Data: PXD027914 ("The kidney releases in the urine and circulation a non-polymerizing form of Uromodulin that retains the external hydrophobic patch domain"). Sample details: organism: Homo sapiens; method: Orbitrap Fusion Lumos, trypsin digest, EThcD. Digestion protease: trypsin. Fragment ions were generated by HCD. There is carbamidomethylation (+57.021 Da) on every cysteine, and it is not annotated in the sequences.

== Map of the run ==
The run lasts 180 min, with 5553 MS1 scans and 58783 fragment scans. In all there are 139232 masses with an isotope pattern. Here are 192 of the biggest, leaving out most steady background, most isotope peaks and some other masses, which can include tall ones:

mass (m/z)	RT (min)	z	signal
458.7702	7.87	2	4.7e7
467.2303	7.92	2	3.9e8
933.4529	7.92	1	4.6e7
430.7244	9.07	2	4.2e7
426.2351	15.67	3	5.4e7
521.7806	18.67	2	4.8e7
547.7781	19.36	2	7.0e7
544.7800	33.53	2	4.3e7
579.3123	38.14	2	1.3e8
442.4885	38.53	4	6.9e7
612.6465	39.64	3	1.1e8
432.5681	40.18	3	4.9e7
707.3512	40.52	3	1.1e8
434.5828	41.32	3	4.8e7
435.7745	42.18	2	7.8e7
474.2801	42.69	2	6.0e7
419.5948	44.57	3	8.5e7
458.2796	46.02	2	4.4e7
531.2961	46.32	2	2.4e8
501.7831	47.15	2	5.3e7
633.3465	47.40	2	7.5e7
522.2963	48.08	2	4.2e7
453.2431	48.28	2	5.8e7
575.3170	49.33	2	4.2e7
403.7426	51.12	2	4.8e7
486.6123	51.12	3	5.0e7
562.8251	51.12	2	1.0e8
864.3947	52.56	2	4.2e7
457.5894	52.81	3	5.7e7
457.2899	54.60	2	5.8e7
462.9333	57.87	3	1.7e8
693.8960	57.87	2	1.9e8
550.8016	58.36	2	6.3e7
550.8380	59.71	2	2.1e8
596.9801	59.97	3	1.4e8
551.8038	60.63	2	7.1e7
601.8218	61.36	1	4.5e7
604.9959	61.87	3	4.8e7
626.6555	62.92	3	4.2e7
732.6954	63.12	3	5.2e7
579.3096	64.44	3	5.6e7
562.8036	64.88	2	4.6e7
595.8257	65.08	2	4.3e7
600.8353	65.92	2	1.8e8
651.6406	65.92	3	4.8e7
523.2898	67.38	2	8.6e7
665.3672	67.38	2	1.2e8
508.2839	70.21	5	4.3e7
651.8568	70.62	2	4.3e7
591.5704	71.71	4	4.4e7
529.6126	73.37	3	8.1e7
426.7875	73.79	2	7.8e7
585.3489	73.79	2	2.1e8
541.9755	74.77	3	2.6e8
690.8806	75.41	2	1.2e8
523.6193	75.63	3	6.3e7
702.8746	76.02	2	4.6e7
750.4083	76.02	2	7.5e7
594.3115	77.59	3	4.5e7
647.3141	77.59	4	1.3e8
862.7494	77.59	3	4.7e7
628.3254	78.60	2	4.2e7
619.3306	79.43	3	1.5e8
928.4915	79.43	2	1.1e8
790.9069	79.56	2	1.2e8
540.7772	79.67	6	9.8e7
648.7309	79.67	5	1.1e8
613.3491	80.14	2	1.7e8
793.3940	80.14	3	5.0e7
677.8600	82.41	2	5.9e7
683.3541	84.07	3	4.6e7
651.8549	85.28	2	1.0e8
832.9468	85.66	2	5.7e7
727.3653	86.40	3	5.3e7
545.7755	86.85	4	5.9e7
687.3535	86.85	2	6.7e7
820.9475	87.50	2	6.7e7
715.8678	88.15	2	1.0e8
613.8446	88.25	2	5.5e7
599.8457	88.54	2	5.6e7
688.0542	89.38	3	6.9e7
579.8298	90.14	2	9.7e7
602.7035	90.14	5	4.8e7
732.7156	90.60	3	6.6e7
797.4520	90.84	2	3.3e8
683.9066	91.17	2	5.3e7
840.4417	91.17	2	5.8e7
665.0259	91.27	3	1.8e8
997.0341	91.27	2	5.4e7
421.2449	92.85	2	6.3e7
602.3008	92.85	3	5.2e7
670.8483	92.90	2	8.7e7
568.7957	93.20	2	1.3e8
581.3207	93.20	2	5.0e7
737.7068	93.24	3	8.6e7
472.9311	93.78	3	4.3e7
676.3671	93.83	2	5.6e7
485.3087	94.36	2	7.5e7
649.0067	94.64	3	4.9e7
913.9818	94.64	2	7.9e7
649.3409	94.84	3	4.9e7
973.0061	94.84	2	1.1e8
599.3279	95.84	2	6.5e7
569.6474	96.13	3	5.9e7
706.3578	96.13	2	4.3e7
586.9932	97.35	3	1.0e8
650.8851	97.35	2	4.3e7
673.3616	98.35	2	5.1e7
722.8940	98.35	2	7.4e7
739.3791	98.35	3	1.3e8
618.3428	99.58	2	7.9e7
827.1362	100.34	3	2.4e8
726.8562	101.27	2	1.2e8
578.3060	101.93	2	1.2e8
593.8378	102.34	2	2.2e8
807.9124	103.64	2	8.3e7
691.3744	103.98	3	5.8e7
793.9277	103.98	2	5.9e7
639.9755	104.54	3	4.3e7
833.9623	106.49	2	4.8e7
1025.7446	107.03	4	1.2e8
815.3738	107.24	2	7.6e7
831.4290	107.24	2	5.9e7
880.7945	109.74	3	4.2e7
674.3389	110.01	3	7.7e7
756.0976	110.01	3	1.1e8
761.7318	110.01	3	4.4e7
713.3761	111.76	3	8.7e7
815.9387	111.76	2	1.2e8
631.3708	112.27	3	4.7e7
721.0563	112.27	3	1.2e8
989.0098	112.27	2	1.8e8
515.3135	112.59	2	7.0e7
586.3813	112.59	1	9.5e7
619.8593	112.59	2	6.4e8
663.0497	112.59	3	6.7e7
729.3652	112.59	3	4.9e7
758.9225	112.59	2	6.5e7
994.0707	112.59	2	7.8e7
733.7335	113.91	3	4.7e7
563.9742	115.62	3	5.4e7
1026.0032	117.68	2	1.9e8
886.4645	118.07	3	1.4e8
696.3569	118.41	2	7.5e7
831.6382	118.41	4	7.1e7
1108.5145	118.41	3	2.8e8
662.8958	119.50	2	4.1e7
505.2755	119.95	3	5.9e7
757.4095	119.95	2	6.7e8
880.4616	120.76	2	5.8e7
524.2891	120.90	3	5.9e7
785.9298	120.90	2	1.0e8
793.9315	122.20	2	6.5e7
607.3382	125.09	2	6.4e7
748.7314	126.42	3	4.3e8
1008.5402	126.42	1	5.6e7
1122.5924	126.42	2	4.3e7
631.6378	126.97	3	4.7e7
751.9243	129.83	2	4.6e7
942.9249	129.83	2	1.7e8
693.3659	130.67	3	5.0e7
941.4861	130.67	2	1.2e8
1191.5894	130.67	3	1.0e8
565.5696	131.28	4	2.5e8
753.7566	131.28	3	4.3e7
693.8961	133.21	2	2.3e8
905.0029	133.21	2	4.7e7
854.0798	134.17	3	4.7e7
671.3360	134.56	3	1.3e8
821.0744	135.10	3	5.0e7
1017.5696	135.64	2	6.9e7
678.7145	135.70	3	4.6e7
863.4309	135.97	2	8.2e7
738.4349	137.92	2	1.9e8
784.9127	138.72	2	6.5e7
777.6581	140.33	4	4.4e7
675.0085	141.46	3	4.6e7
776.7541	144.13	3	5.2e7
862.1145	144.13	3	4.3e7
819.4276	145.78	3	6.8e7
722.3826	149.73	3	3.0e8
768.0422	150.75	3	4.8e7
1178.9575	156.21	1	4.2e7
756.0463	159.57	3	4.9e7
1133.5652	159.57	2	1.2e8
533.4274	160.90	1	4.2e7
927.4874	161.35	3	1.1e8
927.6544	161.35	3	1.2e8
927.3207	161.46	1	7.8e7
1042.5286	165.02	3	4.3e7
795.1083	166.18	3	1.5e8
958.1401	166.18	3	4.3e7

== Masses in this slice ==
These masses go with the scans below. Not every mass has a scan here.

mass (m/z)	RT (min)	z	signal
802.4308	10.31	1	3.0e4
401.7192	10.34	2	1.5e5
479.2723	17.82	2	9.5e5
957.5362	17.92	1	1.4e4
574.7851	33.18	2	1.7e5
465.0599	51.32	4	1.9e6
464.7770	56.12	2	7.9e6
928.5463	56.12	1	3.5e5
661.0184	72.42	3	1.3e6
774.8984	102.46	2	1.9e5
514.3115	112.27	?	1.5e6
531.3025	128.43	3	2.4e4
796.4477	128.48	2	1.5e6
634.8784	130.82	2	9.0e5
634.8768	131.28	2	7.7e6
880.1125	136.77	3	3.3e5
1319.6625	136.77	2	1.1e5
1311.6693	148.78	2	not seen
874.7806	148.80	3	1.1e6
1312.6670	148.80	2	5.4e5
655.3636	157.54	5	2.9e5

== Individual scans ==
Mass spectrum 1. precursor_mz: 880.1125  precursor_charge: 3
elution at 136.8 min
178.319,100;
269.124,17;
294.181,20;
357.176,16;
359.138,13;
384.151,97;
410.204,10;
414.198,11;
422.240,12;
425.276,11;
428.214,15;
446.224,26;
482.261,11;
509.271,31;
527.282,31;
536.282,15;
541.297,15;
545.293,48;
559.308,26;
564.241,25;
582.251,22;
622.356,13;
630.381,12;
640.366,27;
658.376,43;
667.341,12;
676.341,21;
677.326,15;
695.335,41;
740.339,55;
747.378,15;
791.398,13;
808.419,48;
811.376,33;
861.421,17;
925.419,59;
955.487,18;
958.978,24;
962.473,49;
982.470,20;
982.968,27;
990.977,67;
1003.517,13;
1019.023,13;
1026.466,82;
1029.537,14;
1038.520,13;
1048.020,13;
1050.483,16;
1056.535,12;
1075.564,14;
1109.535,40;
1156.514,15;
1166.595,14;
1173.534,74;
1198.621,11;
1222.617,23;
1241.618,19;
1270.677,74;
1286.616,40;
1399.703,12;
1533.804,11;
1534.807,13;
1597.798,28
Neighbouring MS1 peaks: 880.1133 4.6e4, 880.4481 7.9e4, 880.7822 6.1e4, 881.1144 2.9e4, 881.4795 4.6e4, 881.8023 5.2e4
Fragment assignments: y2 +FK = 294.181, y3 +Q = 422.240, y4 +N = 536.282, y6 +GM[Oxidation] = 740.339, y7 +A = 811.376, y8 +N = 925.419, y9 +T = 1026.466, y10 +F = 1173.534, y11 +L = 1286.616, y12 +L = 1399.703, y14 +PT = 1597.798, y18++ = 990.977, b6 = 545.293, b7 +I = 658.376, y6-CH4SO = 676.341, y7-CH4SO = 747.378, y8-CH4SO = 861.421, y9-CH4SO = 962.473, y10-CH4SO = 1109.535, y10-NH3 = 1156.514, y11-CH4SO = 1222.617, y14-CH4SO = 1533.804, y18-CH4SO++ = 958.978, y18-NH3++ = 982.470, y19-H2O++ = 1038.520, b5-H2O = 414.198, b6-H2O = 527.282, b7-H2O = 640.366, a7 = 630.381, int. PGN = 269.124, int. PGND = 384.151, int. PTLL = 425.276, int. PGNDPT = 582.251, y18-NH3++ M+1 = 982.968, y14-CH4SO M+1 = 1534.807
Best hit: VASSSLIPGNDPTLLFTNAGM[Oxidation]NQFK
Estimated confidence: 0.99
Lower-ranked matches: none found

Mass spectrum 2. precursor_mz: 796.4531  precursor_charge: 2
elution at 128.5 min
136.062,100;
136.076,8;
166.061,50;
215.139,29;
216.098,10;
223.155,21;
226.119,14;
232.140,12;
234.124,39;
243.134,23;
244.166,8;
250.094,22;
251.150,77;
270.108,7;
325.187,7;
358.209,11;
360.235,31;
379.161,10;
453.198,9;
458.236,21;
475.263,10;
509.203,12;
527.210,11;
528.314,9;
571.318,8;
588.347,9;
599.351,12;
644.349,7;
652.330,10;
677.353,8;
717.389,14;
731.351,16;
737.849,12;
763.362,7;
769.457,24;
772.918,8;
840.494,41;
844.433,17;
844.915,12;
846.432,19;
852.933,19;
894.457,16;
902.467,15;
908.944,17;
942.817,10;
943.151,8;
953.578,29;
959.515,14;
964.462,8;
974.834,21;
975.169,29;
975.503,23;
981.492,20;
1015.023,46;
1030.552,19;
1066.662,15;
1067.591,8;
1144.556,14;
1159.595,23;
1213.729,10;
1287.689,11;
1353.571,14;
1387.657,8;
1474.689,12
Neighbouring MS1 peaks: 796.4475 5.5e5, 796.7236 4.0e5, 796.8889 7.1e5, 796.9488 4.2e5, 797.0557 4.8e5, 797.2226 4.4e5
Fragment assignments: y2 +PK = 244.166, y3 +N = 358.209, y5 +GI = 528.314, y6 +A = 599.351, y8 +GI = 769.457, y9 +A = 840.494, y10 +I = 953.578, y11 +L = 1066.662, y12 +F = 1213.729, b2 +QS = 216.098, b3 +Y = 379.161, b4-NH3 = 509.203, imm. Y = 136.076
Best hit: QSYFLIAGIAGINPK
Estimated confidence: 0.90
Lower-ranked matches: none found

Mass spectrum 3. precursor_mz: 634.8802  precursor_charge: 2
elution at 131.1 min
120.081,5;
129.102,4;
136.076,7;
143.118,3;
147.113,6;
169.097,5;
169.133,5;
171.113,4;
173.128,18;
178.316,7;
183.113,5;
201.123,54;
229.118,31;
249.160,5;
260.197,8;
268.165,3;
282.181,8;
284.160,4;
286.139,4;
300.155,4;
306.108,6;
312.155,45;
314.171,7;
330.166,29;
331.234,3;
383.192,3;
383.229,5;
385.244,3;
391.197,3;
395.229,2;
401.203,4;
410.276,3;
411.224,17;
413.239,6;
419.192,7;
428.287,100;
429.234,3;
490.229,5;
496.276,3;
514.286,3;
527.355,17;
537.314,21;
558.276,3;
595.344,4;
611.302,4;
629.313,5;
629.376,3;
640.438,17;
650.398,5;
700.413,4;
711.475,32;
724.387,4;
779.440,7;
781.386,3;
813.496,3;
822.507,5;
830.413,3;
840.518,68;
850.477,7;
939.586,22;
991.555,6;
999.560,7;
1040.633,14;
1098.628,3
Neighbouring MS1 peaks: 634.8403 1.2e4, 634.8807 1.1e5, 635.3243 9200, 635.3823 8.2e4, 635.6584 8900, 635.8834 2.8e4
Fragment assignments: y1 +K = 147.113, y2 +L = 260.197, y3 +A = 331.234, y4 +P = 428.287, y5 +V = 527.355, y6 +L = 640.438, y7 +A = 711.475, y8 +E = 840.518, y9 +V = 939.586, y10 +T = 1040.633, b2 +DL = 229.118, b3 +T = 330.166, b4 +V = 429.234, b5 +E = 558.276, b6 +A = 629.313, y1-H2O = 129.102, y4-H2O = 410.276, y8-H2O = 822.507, b3-H2O = 312.155, b4-H2O = 411.224, b6-H2O = 611.302, b7-H2O = 724.387, a2 = 201.123, int. PA = 169.097, int. VPA = 268.165, int. PAL = 282.181, int. VEA = 300.155, int. EAL = 314.171, int. TVEA = 401.203, int. VEAL = 413.239
Best hit: DLTVEALVPALK
Estimated confidence: 0.99
Lower-ranked matches: none found

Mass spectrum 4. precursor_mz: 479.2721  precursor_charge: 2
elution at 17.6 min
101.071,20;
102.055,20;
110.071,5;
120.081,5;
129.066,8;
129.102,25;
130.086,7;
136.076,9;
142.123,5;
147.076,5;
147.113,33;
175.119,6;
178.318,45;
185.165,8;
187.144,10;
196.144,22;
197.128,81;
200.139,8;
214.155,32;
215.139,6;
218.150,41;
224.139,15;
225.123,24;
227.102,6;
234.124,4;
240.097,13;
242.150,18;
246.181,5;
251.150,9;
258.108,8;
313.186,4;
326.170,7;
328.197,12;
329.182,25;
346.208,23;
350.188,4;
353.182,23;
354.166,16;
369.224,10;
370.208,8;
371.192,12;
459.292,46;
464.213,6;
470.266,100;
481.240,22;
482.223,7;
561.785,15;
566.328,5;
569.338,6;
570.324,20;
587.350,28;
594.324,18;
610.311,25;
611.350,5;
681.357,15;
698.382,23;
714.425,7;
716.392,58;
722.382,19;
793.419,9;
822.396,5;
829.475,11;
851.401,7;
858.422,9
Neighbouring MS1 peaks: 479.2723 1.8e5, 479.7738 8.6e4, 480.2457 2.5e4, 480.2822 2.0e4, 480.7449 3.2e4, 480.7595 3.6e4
Fragment assignments: y1 +K = 147.113, y2 +A = 218.150, y3 +Q = 346.208, y4 +L = 459.292, y5 +Q = 587.350, y6 +E = 716.392, y7 +L = 829.475, b2 +QL = 242.150, b3 +E = 371.192, y1-H2O = 129.102, y1-NH3 = 130.086, y2-H2O = 200.139, y3-H2O = 328.197, y3-NH3 = 329.182, y5-NH3 = 570.324, y6-H2O = 698.382, y6-NH3++ = 350.188, b2-H2O = 224.139, b2-NH3 = 225.123, b3-H2O = 353.182, b3-NH3 = 354.166, b4-H2O = 481.240, b4-NH3 = 482.223, b5-H2O = 594.324, b6-H2O = 722.382, b7-H2O = 793.419, a1 = 101.071, a2 = 214.155, prec-H2O++ = 470.266, int. EQ-H2O = 240.097, int. EQ = 258.108, int. LQA = 313.186, int. QLQ = 370.208, imm. E = 102.055
Best hit: QLEQLQAK
Estimated confidence: 0.99
Lower-ranked matches: none found

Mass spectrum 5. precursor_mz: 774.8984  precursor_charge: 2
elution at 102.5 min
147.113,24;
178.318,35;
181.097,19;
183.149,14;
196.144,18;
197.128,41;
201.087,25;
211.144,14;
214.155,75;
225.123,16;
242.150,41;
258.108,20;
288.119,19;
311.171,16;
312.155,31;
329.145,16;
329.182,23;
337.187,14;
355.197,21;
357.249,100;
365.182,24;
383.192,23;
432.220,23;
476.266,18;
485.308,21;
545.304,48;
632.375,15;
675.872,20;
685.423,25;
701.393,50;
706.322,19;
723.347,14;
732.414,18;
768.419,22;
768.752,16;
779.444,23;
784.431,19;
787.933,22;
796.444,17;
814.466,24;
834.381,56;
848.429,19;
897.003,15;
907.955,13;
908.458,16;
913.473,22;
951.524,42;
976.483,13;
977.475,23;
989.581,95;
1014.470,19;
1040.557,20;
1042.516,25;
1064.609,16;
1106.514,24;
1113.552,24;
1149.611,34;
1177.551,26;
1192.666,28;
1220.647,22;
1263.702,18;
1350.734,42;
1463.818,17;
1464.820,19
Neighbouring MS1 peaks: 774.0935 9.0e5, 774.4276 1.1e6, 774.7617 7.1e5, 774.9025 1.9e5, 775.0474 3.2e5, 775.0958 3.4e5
Fragment assignments: y1 +K = 147.113, y5 = 485.308, y6 +F = 632.375, y7 +F = 779.444, y9 +PI = 989.581, y10 +C = 1149.611, y11 +A = 1220.647, b4 = 329.145
Best hit: AAGEACPIFFGPALK
Estimated confidence: 0.85
Lower-ranked matches: none found
Probable second peptide in the scan: QLSAESIQLSAGAIHEGASIPLK, charge 3, m/z 774.09; its peaks: b2 = 242.150, b3 = 329.182, y3 = 357.249, y7 = 685.423, y8 = 814.466, y9 = 951.524, y10 = 1064.609, y12 = 1192.666, y13 = 1263.702, y14 = 1350.734, y15 = 1463.818

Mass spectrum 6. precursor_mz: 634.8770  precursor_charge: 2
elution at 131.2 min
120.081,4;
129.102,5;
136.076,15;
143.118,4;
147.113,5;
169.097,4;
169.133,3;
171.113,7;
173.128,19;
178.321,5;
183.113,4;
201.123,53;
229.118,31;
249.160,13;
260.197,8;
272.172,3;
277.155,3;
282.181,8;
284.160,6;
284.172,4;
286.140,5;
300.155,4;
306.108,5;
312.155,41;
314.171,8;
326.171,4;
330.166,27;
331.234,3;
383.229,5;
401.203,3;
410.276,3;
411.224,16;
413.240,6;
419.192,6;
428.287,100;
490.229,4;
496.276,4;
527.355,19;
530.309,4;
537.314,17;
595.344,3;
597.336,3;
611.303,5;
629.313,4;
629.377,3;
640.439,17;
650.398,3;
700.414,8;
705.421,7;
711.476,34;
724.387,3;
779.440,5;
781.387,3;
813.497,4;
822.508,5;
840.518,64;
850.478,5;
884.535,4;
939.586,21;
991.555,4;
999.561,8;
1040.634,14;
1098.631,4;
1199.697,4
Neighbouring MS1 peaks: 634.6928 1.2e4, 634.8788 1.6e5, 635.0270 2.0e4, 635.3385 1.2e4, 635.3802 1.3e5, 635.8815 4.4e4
The same precursor as scan 3 and at about the same time. The peaks in common include that scan's y3, y4, y5, y6, y7, y8, y9 and y10.
Fragment assignments: y1 +K = 147.113, y2 +L = 260.197, y3 +A = 331.234, y4 +P = 428.287, y5 +V = 527.355, y6 +L = 640.439, y7 +A = 711.476, y8 +E = 840.518, y9 +V = 939.586, y10 +T = 1040.634, b2 +DL = 229.118, b3 +T = 330.166, b6 +VEA = 629.313, y1-H2O = 129.102, y4-H2O = 410.276, y8-H2O = 822.508, b3-H2O = 312.155, b4-H2O = 411.224, b6-H2O = 611.303, b7-H2O = 724.387, a2 = 201.123, int. PA = 169.097, int. PAL = 282.181, int. VEA = 300.155, int. EAL = 314.171, int. TVEA = 401.203, int. VEAL = 413.240
Best hit: DLTVEALVPALK
Estimated confidence: 0.99
Lower-ranked matches: none found

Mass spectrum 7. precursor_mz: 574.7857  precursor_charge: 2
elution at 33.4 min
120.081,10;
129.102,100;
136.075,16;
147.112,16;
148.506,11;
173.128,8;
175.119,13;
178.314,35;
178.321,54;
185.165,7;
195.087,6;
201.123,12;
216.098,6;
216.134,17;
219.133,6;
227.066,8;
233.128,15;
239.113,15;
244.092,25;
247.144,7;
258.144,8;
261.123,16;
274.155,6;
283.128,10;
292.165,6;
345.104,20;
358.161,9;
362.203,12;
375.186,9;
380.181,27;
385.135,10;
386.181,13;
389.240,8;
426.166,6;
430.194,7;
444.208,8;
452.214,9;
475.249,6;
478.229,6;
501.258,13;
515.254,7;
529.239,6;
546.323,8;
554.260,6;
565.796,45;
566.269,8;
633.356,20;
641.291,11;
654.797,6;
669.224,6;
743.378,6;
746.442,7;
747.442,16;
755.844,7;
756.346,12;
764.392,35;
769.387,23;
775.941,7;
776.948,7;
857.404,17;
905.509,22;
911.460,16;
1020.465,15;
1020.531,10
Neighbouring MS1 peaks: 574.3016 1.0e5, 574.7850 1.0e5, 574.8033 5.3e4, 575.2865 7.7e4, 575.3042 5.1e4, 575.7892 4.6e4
Fragment assignments: y2 +YT = 283.128, y3 +P = 380.181, y7 = 857.404, y8 +Y = 1020.465, b2 +KY = 292.165, b4 +DF = 554.260, b5 +S = 641.291, b6 +K = 769.387, b8++ +PY = 515.254, b2-H2O = 274.155, prec-NH3++ = 566.269, imm. F = 120.081, imm. Y = 136.075
Best hit: KYDFSKPYT
Estimated confidence: 0.99
Lower-ranked matches: none found

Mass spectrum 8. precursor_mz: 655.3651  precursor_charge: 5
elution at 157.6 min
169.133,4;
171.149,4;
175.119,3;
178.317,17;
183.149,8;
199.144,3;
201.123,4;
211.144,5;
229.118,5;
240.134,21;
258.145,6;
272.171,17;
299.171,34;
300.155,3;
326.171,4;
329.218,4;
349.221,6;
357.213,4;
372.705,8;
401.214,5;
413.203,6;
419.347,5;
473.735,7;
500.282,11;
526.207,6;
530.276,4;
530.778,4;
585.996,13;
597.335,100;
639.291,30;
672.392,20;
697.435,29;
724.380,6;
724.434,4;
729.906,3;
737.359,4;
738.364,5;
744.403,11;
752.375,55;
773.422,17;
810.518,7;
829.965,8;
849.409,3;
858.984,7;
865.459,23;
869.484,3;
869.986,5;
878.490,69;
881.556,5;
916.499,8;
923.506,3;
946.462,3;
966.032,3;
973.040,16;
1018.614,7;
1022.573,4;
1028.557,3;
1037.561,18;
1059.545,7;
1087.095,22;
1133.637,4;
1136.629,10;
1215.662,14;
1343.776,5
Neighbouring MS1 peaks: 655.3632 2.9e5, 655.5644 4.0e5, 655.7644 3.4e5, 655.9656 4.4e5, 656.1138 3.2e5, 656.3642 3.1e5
Fragment assignments: y1 +R = 175.119, y2 +P = 272.171, y3 +E = 401.214, y4 +V = 500.282, y5 +P = 597.335, y5++ = 299.171, y6 +F = 744.403, y6++ = 372.705, b3 +GTV = 258.145, b4 +V = 357.213, b24++ = 1215.662, b3-H2O = 240.134, a4 = 329.218, int. LDA = 300.155, int. PVE = 326.171
Best hit: GTVVELDALADAIKDKHLIGAAIDVFPVEPR
Estimated confidence: 0.90
Lower-ranked matches: none found
Probable second peptide in the scan: HCDLLLLPLSDPLDHALPAAGLLR, charge 4, m/z 655.86; its peaks: b4 = 526.207, b5 = 639.291, y7 = 697.435, b6 = 752.375, y8 = 810.518, b7 = 865.459, y9 = 881.556, y10 = 1018.614, y11 = 1133.637, y13 = 1343.776

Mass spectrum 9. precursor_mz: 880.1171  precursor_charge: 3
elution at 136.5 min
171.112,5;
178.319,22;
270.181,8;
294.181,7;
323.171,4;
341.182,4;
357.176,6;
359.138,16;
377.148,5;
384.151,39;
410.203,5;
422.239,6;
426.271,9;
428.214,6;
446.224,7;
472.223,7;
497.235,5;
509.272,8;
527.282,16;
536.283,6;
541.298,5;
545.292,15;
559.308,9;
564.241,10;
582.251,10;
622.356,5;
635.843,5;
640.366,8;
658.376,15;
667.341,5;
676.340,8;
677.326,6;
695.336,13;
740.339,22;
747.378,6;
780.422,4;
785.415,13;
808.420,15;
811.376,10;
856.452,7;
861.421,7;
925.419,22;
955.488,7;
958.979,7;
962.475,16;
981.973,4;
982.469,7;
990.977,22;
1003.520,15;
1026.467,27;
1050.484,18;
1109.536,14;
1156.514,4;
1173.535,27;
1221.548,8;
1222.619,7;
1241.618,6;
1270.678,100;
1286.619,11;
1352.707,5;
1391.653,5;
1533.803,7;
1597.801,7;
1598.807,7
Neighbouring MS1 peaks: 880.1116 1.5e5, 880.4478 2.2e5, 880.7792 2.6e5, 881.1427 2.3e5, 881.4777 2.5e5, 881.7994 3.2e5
The same precursor as scan 1 and at about the same time. The peaks in common include that scan's y6, y7, y8, y9, y10, y11, y14 and y18++.
Fragment assignments: y2 +FK = 294.181, y3 +Q = 422.239, y4 +N = 536.283, y6 +GM[Oxidation] = 740.339, y7 +A = 811.376, y8 +N = 925.419, y9 +T = 1026.467, y10 +F = 1173.535, y11 +L = 1286.619, y14 +PTL = 1597.801, y18++ = 990.977, b2 +VA = 171.112, b6 = 545.292, b7 +I = 658.376, b14 = 1352.707, y6-CH4SO = 676.340, y7-CH4SO = 747.378, y8-CH4SO = 861.421, y9-CH4SO = 962.475, y10-CH4SO = 1109.536, y10-NH3 = 1156.514, y11-CH4SO = 1222.619, y14-CH4SO = 1533.803, y18-CH4SO++ = 958.979, y18-H2O++ = 981.973, y18-NH3++ = 982.469, b6-H2O = 527.282, b7-H2O = 640.366, int. PGND = 384.151, int. PGNDPT = 582.251, y14 M+1 = 1598.807
Best hit: VASSSLIPGNDPTLLFTNAGM[Oxidation]NQFK
Estimated confidence: 0.90
Lower-ranked matches: none found

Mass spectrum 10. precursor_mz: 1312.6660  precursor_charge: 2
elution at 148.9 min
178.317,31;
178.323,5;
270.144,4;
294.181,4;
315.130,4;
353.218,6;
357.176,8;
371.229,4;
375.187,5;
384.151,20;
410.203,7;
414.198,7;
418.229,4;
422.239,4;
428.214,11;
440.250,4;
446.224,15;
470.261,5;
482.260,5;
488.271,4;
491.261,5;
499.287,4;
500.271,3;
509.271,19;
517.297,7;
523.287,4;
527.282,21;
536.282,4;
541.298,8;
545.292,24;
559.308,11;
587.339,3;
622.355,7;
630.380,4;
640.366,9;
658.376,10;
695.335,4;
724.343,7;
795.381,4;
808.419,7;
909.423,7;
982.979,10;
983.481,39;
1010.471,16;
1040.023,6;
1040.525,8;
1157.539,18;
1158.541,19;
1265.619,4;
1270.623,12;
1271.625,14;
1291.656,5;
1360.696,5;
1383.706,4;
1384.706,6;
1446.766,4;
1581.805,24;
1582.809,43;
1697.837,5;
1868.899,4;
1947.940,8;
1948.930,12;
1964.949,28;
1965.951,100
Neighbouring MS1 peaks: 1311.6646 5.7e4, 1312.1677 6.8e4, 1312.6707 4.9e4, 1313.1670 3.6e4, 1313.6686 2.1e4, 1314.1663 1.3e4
Fragment assignments: y2 +FK = 294.181, y3 +Q = 422.239, y4 +N = 536.282, y6 +GM = 724.343, y7 +A = 795.381, y8 +N = 909.423, y9 +T = 1010.471, y10 +F = 1157.539, y11 +L = 1270.623, y12 +L = 1383.706, y14 +PT = 1581.805, y18 = 1965.951, b6 = 545.292, b7 +I = 658.376, y18-H2O = 1947.940, b5-H2O = 414.198, b6-H2O = 527.282, b7-H2O = 640.366, a6 = 517.297, a7 = 630.380, int. SSSL = 375.187, y10 M+1 = 1158.541, y11 M+1 = 1271.625, y12 M+1 = 1384.706, y14 M+1 = 1582.809, y18-H2O M+1 = 1948.930
Best hit: VASSSLIPGN[Deamidated]DPTLLFTNAGMNQFK picked at isotope +1
Estimated confidence: 0.80
Lower-ranked matches: VASSSLIPGNDPTLLFTNAGMNQFK picked at isotope +2, 0.10
Either deamidation, or the instrument picked a heavier isotope.

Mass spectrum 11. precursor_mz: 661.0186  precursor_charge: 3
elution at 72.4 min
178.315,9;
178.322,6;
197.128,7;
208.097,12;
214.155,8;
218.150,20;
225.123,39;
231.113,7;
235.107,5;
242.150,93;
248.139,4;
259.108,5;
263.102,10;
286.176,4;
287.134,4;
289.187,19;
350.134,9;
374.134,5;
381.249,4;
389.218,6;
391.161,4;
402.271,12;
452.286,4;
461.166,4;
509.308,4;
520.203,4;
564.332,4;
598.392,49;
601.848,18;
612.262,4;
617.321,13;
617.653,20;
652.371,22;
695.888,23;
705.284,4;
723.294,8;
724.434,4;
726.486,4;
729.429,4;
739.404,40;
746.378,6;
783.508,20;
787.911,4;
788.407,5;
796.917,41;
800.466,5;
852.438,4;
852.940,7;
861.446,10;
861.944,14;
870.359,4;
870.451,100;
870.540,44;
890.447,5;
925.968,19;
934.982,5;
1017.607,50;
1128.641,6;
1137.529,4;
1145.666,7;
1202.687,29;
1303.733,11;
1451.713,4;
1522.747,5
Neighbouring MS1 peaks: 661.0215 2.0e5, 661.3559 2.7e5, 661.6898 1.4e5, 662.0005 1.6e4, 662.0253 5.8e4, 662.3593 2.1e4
Fragment assignments: y2 +AK = 218.150, y3 +A = 289.187, y4 +L = 402.271, y6 +PV = 598.392, y7 +K = 726.486, y8 +G = 783.508, y9 +S = 870.540, y10 +F = 1017.607, y10++ = 509.308, y11 +Q = 1145.666, y12 +G = 1202.687, y12++ = 601.848, y13 +T = 1303.733, y13++ = 652.371, y14++ +S = 695.888, y15++ +S = 739.404, y16++ +D = 796.917, y17++ +F = 870.451, b2 +LQ = 242.150, b3 +F = 389.218, y11-NH3 = 1128.641, y11-H2O++ = 564.332, y16-H2O++ = 787.911, y16-NH3++ = 788.407, y17-H2O++ = 861.446, y17-NH3++ = 861.944, y18-NH3++ = 925.968, b2-NH3 = 225.123, a2 = 214.155, int. PV = 197.128, int. FS = 235.107, int. FD = 263.102, int. TGQ = 287.134, int. FDS = 350.134, int. PVLA = 381.249, int. QFD = 391.161, int. PVLAA = 452.286
Best hit: LQFDSSTGQFSGKPVLAAK
Estimated confidence: 0.99
Lower-ranked matches: none found

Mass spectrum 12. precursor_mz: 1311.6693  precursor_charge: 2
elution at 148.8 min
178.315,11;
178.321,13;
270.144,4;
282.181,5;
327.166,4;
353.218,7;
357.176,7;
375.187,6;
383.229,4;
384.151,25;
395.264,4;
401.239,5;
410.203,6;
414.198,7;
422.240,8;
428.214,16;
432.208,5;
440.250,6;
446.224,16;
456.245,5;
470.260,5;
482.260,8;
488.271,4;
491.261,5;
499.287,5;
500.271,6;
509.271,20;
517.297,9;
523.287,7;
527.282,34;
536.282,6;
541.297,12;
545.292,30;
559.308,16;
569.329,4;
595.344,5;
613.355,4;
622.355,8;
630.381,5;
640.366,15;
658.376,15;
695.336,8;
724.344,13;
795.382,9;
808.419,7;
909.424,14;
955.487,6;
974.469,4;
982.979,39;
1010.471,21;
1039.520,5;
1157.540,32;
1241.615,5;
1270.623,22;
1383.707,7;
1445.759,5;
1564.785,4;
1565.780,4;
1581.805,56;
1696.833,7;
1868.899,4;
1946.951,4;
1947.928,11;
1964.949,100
Against scan 1, this peptide measures about 15.99 Da lighter. The peaks in common include that scan's b6, b7, y3 and y4. Shifted by that mass: scan 1's y6 to 724.344, y7 to 795.382, y8 to 909.424, y9 to 1010.471, y10 to 1157.540.
Fragment assignments: y3 +QFK = 422.240, y4 +N = 536.282, y6 +GM = 724.344, y7 +A = 795.382, y8 +N = 909.424, y9 +T = 1010.471, y10 +F = 1157.540, y11 +L = 1270.623, y12 +L = 1383.707, y14 +PT = 1581.805, y15 +D = 1696.833, y18 +PGN = 1964.949, y18++ = 982.979, y19++ +I = 1039.520, b5 = 432.208, b6 +L = 545.292, b7 +I = 658.376, y14-NH3 = 1564.785, y18-H2O = 1946.951, y18-NH3 = 1947.928, y18-NH3++ = 974.469, b4-H2O = 327.166, b5-H2O = 414.198, b6-H2O = 527.282, b7-H2O = 640.366, a6 = 517.297, a7 = 630.381, int. SSSL = 375.187, int. PGND = 384.151, int. SSLI = 401.239, y14-NH3 M+1 = 1565.780
Best hit: VASSSLIPGNDPTLLFTNAGMNQFK
Estimated confidence: 0.99
Lower-ranked matches: none found

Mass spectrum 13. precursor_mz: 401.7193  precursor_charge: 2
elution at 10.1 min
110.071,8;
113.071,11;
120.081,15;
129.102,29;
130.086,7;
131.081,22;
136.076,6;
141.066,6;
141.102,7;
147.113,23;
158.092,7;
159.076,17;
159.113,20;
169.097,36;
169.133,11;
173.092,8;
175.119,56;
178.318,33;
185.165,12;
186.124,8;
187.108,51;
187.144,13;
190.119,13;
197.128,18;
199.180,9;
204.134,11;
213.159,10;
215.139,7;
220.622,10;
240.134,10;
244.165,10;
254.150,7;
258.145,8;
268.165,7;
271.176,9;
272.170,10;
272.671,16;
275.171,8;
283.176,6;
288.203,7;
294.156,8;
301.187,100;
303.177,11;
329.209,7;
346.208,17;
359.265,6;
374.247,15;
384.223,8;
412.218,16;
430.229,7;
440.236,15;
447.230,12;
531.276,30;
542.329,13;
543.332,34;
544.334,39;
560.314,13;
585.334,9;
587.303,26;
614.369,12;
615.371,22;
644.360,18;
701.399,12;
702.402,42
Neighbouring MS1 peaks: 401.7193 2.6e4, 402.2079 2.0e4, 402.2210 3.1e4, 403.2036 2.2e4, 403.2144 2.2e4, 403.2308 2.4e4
Fragment assignments: y1 +K = 147.113, y2 +G = 204.134, y3 +P = 301.187, y4 +E = 430.229, y5 +T = 531.276, y6 +L = 644.360, b2 +GT = 159.076, y1-H2O = 129.102, y1-NH3 = 130.086, y2-H2O = 186.124, y2-NH3 = 187.108, y3-H2O = 283.176, y4-H2O = 412.218, b2-H2O = 141.066, b3-H2O = 254.150, a2 = 131.081, a3 = 244.165
Best hit: GTLTEPGK
Estimated confidence: 0.99
Lower-ranked matches: none found

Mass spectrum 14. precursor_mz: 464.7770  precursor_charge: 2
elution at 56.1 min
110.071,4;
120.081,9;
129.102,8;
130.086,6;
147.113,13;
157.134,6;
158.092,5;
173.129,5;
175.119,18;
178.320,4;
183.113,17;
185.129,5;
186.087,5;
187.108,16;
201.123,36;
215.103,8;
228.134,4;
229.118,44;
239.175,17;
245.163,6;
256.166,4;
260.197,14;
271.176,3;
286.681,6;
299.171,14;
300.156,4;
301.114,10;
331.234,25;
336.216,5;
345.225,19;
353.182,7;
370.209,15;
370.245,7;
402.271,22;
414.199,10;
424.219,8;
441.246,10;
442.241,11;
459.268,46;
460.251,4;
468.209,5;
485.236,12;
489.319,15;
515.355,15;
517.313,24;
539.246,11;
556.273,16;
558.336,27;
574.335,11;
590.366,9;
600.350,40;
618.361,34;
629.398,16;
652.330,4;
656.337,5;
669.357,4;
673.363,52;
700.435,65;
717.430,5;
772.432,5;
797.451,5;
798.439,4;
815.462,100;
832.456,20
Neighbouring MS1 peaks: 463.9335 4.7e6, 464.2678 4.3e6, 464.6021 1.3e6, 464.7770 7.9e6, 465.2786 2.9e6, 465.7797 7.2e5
Fragment assignments: y1 +K = 147.113, y2 +L = 260.197, y3 +A = 331.234, y4 +A = 402.271, y5 +L = 515.355, y6 +N = 629.398, y7 +A = 700.435, y8 +D = 815.462, b2 +ID = 229.118, b3 +A = 300.156, b4 +N = 414.199, b7 +LAA = 669.357, y1-H2O = 129.102, y1-NH3 = 130.086, y8-H2O = 797.451, y8-NH3 = 798.439, b7-NH3 = 652.330, a2 = 201.123, int. LAA = 256.166, int. ANL = 299.171, int. DAN = 301.114, int. ANLA = 370.209
Best hit: IDANLAALK
Estimated confidence: 0.99
Lower-ranked matches: none found

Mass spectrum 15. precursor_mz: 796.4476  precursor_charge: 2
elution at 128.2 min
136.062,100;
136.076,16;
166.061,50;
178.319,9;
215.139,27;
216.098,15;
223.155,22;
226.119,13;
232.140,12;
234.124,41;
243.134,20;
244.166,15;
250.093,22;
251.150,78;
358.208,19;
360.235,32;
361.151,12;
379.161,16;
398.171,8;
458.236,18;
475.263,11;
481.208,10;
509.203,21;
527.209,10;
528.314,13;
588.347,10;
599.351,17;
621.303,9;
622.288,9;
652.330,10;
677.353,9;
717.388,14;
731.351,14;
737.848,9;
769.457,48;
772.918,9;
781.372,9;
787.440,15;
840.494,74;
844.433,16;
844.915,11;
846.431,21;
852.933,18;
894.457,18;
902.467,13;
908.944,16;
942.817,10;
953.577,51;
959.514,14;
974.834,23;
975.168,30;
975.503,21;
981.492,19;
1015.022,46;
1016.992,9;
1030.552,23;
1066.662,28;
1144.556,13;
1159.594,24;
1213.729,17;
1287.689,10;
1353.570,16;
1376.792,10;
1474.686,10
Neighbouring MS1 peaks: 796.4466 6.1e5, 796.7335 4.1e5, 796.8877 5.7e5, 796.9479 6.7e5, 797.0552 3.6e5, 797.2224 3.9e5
Same precursor as scan 2 and at about the same time. The peaks in common include that scan's y3, y5, y6, y8, y9, y10, y11 and y12.
Fragment assignments: y2 +PK = 244.166, y3 +N = 358.208, y5 +GI = 528.314, y6 +A = 599.351, y8 +GI = 769.457, y9 +A = 840.494, y10 +I = 953.577, y11 +L = 1066.662, y12 +F = 1213.729, y13 +Y = 1376.792, b2 +QS = 216.098, b3 +Y = 379.161, b3-H2O = 361.151, b4-NH3 = 509.203, b5-H2O = 621.303, b5-NH3 = 622.288, prec-H2O++ = 787.440, int. SYF = 398.171, imm. Y = 136.076
Best hit: QSYFLIAGIAGINPK
Estimated confidence: 0.99
Lower-ranked matches: none found

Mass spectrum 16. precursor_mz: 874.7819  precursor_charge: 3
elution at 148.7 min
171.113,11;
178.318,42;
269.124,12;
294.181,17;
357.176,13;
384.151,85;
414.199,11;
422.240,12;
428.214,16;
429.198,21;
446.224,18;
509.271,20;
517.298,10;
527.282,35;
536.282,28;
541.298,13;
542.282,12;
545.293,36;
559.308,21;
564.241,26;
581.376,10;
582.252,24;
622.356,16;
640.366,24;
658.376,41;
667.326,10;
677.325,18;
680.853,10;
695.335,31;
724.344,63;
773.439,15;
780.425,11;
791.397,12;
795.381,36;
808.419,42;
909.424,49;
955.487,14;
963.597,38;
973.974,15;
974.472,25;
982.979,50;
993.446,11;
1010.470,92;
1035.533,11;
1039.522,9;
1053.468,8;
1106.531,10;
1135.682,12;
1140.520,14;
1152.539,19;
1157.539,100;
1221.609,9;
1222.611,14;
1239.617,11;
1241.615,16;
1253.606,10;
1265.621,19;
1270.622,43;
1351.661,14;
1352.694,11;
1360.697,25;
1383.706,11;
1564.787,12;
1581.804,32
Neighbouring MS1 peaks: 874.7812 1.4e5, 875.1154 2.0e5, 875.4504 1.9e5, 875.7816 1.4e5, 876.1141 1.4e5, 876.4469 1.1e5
Same neutral mass as scan 12, at another charge and at about the same time. The peaks in common include scan 12's y8, y9, y10, y11, y12, y14, y18++ and y19++.
Fragment assignments: y2 +FK = 294.181, y3 +Q = 422.240, y4 +N = 536.282, y5 +M = 667.326, y6 +G = 724.344, y7 +A = 795.381, y8 +N = 909.424, y9 +T = 1010.470, y10 +F = 1157.539, y11 +L = 1270.622, y12 +L = 1383.706, y14 +PT = 1581.804, y18++ = 982.979, y19++ +I = 1039.522, b2 +VA = 171.113, b6 = 545.293, b7 +I = 658.376, b13 = 1239.617, b14 +L = 1352.694, y9-NH3 = 993.446, y10-NH3 = 1140.520, y11-NH3 = 1253.606, y14-NH3 = 1564.787, y18-H2O++ = 973.974, y18-NH3++ = 974.472, b5-H2O = 414.199, b6-H2O = 527.282, b7-H2O = 640.366, b13-H2O = 1221.609, a6 = 517.298, int. PGN = 269.124, int. PGND = 384.151, int. PGNDPT = 582.252
Best hit: VASSSLIPGNDPTLLFTNAGMNQFK
Estimated confidence: 0.99
Lower-ranked matches: none found

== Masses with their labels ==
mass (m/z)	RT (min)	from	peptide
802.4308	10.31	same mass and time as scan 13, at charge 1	GTLTEPGK
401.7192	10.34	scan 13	GTLTEPGK
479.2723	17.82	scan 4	QLEQLQAK
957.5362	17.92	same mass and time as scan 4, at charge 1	QLEQLQAK
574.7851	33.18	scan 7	KYDFSKPYT
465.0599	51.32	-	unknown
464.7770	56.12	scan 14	IDANLAALK
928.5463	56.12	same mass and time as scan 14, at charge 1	IDANLAALK
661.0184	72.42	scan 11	LQFDSSTGQFSGKPVLAAK
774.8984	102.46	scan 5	AAGEACPIFFGPALK
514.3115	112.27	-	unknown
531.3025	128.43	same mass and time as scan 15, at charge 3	QSYFLIAGIAGINPK
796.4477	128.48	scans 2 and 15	QSYFLIAGIAGINPK
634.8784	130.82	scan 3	DLTVEALVPALK
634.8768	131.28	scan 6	DLTVEALVPALK
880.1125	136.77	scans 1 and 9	VASSSLIPGNDPTLLFTNAGM[Oxidation]NQFK
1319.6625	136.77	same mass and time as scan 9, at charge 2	VASSSLIPGNDPTLLFTNAGM[Oxidation]NQFK
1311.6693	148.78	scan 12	VASSSLIPGNDPTLLFTNAGMNQFK
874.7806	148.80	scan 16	VASSSLIPGNDPTLLFTNAGMNQFK
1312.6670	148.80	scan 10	VASSSLIPGN[Deamidated]DPTLLFTNAGMNQFK picked at isotope +1 (uncertain)
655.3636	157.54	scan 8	GTVVELDALADAIKDKHLIGAAIDVFPVEPR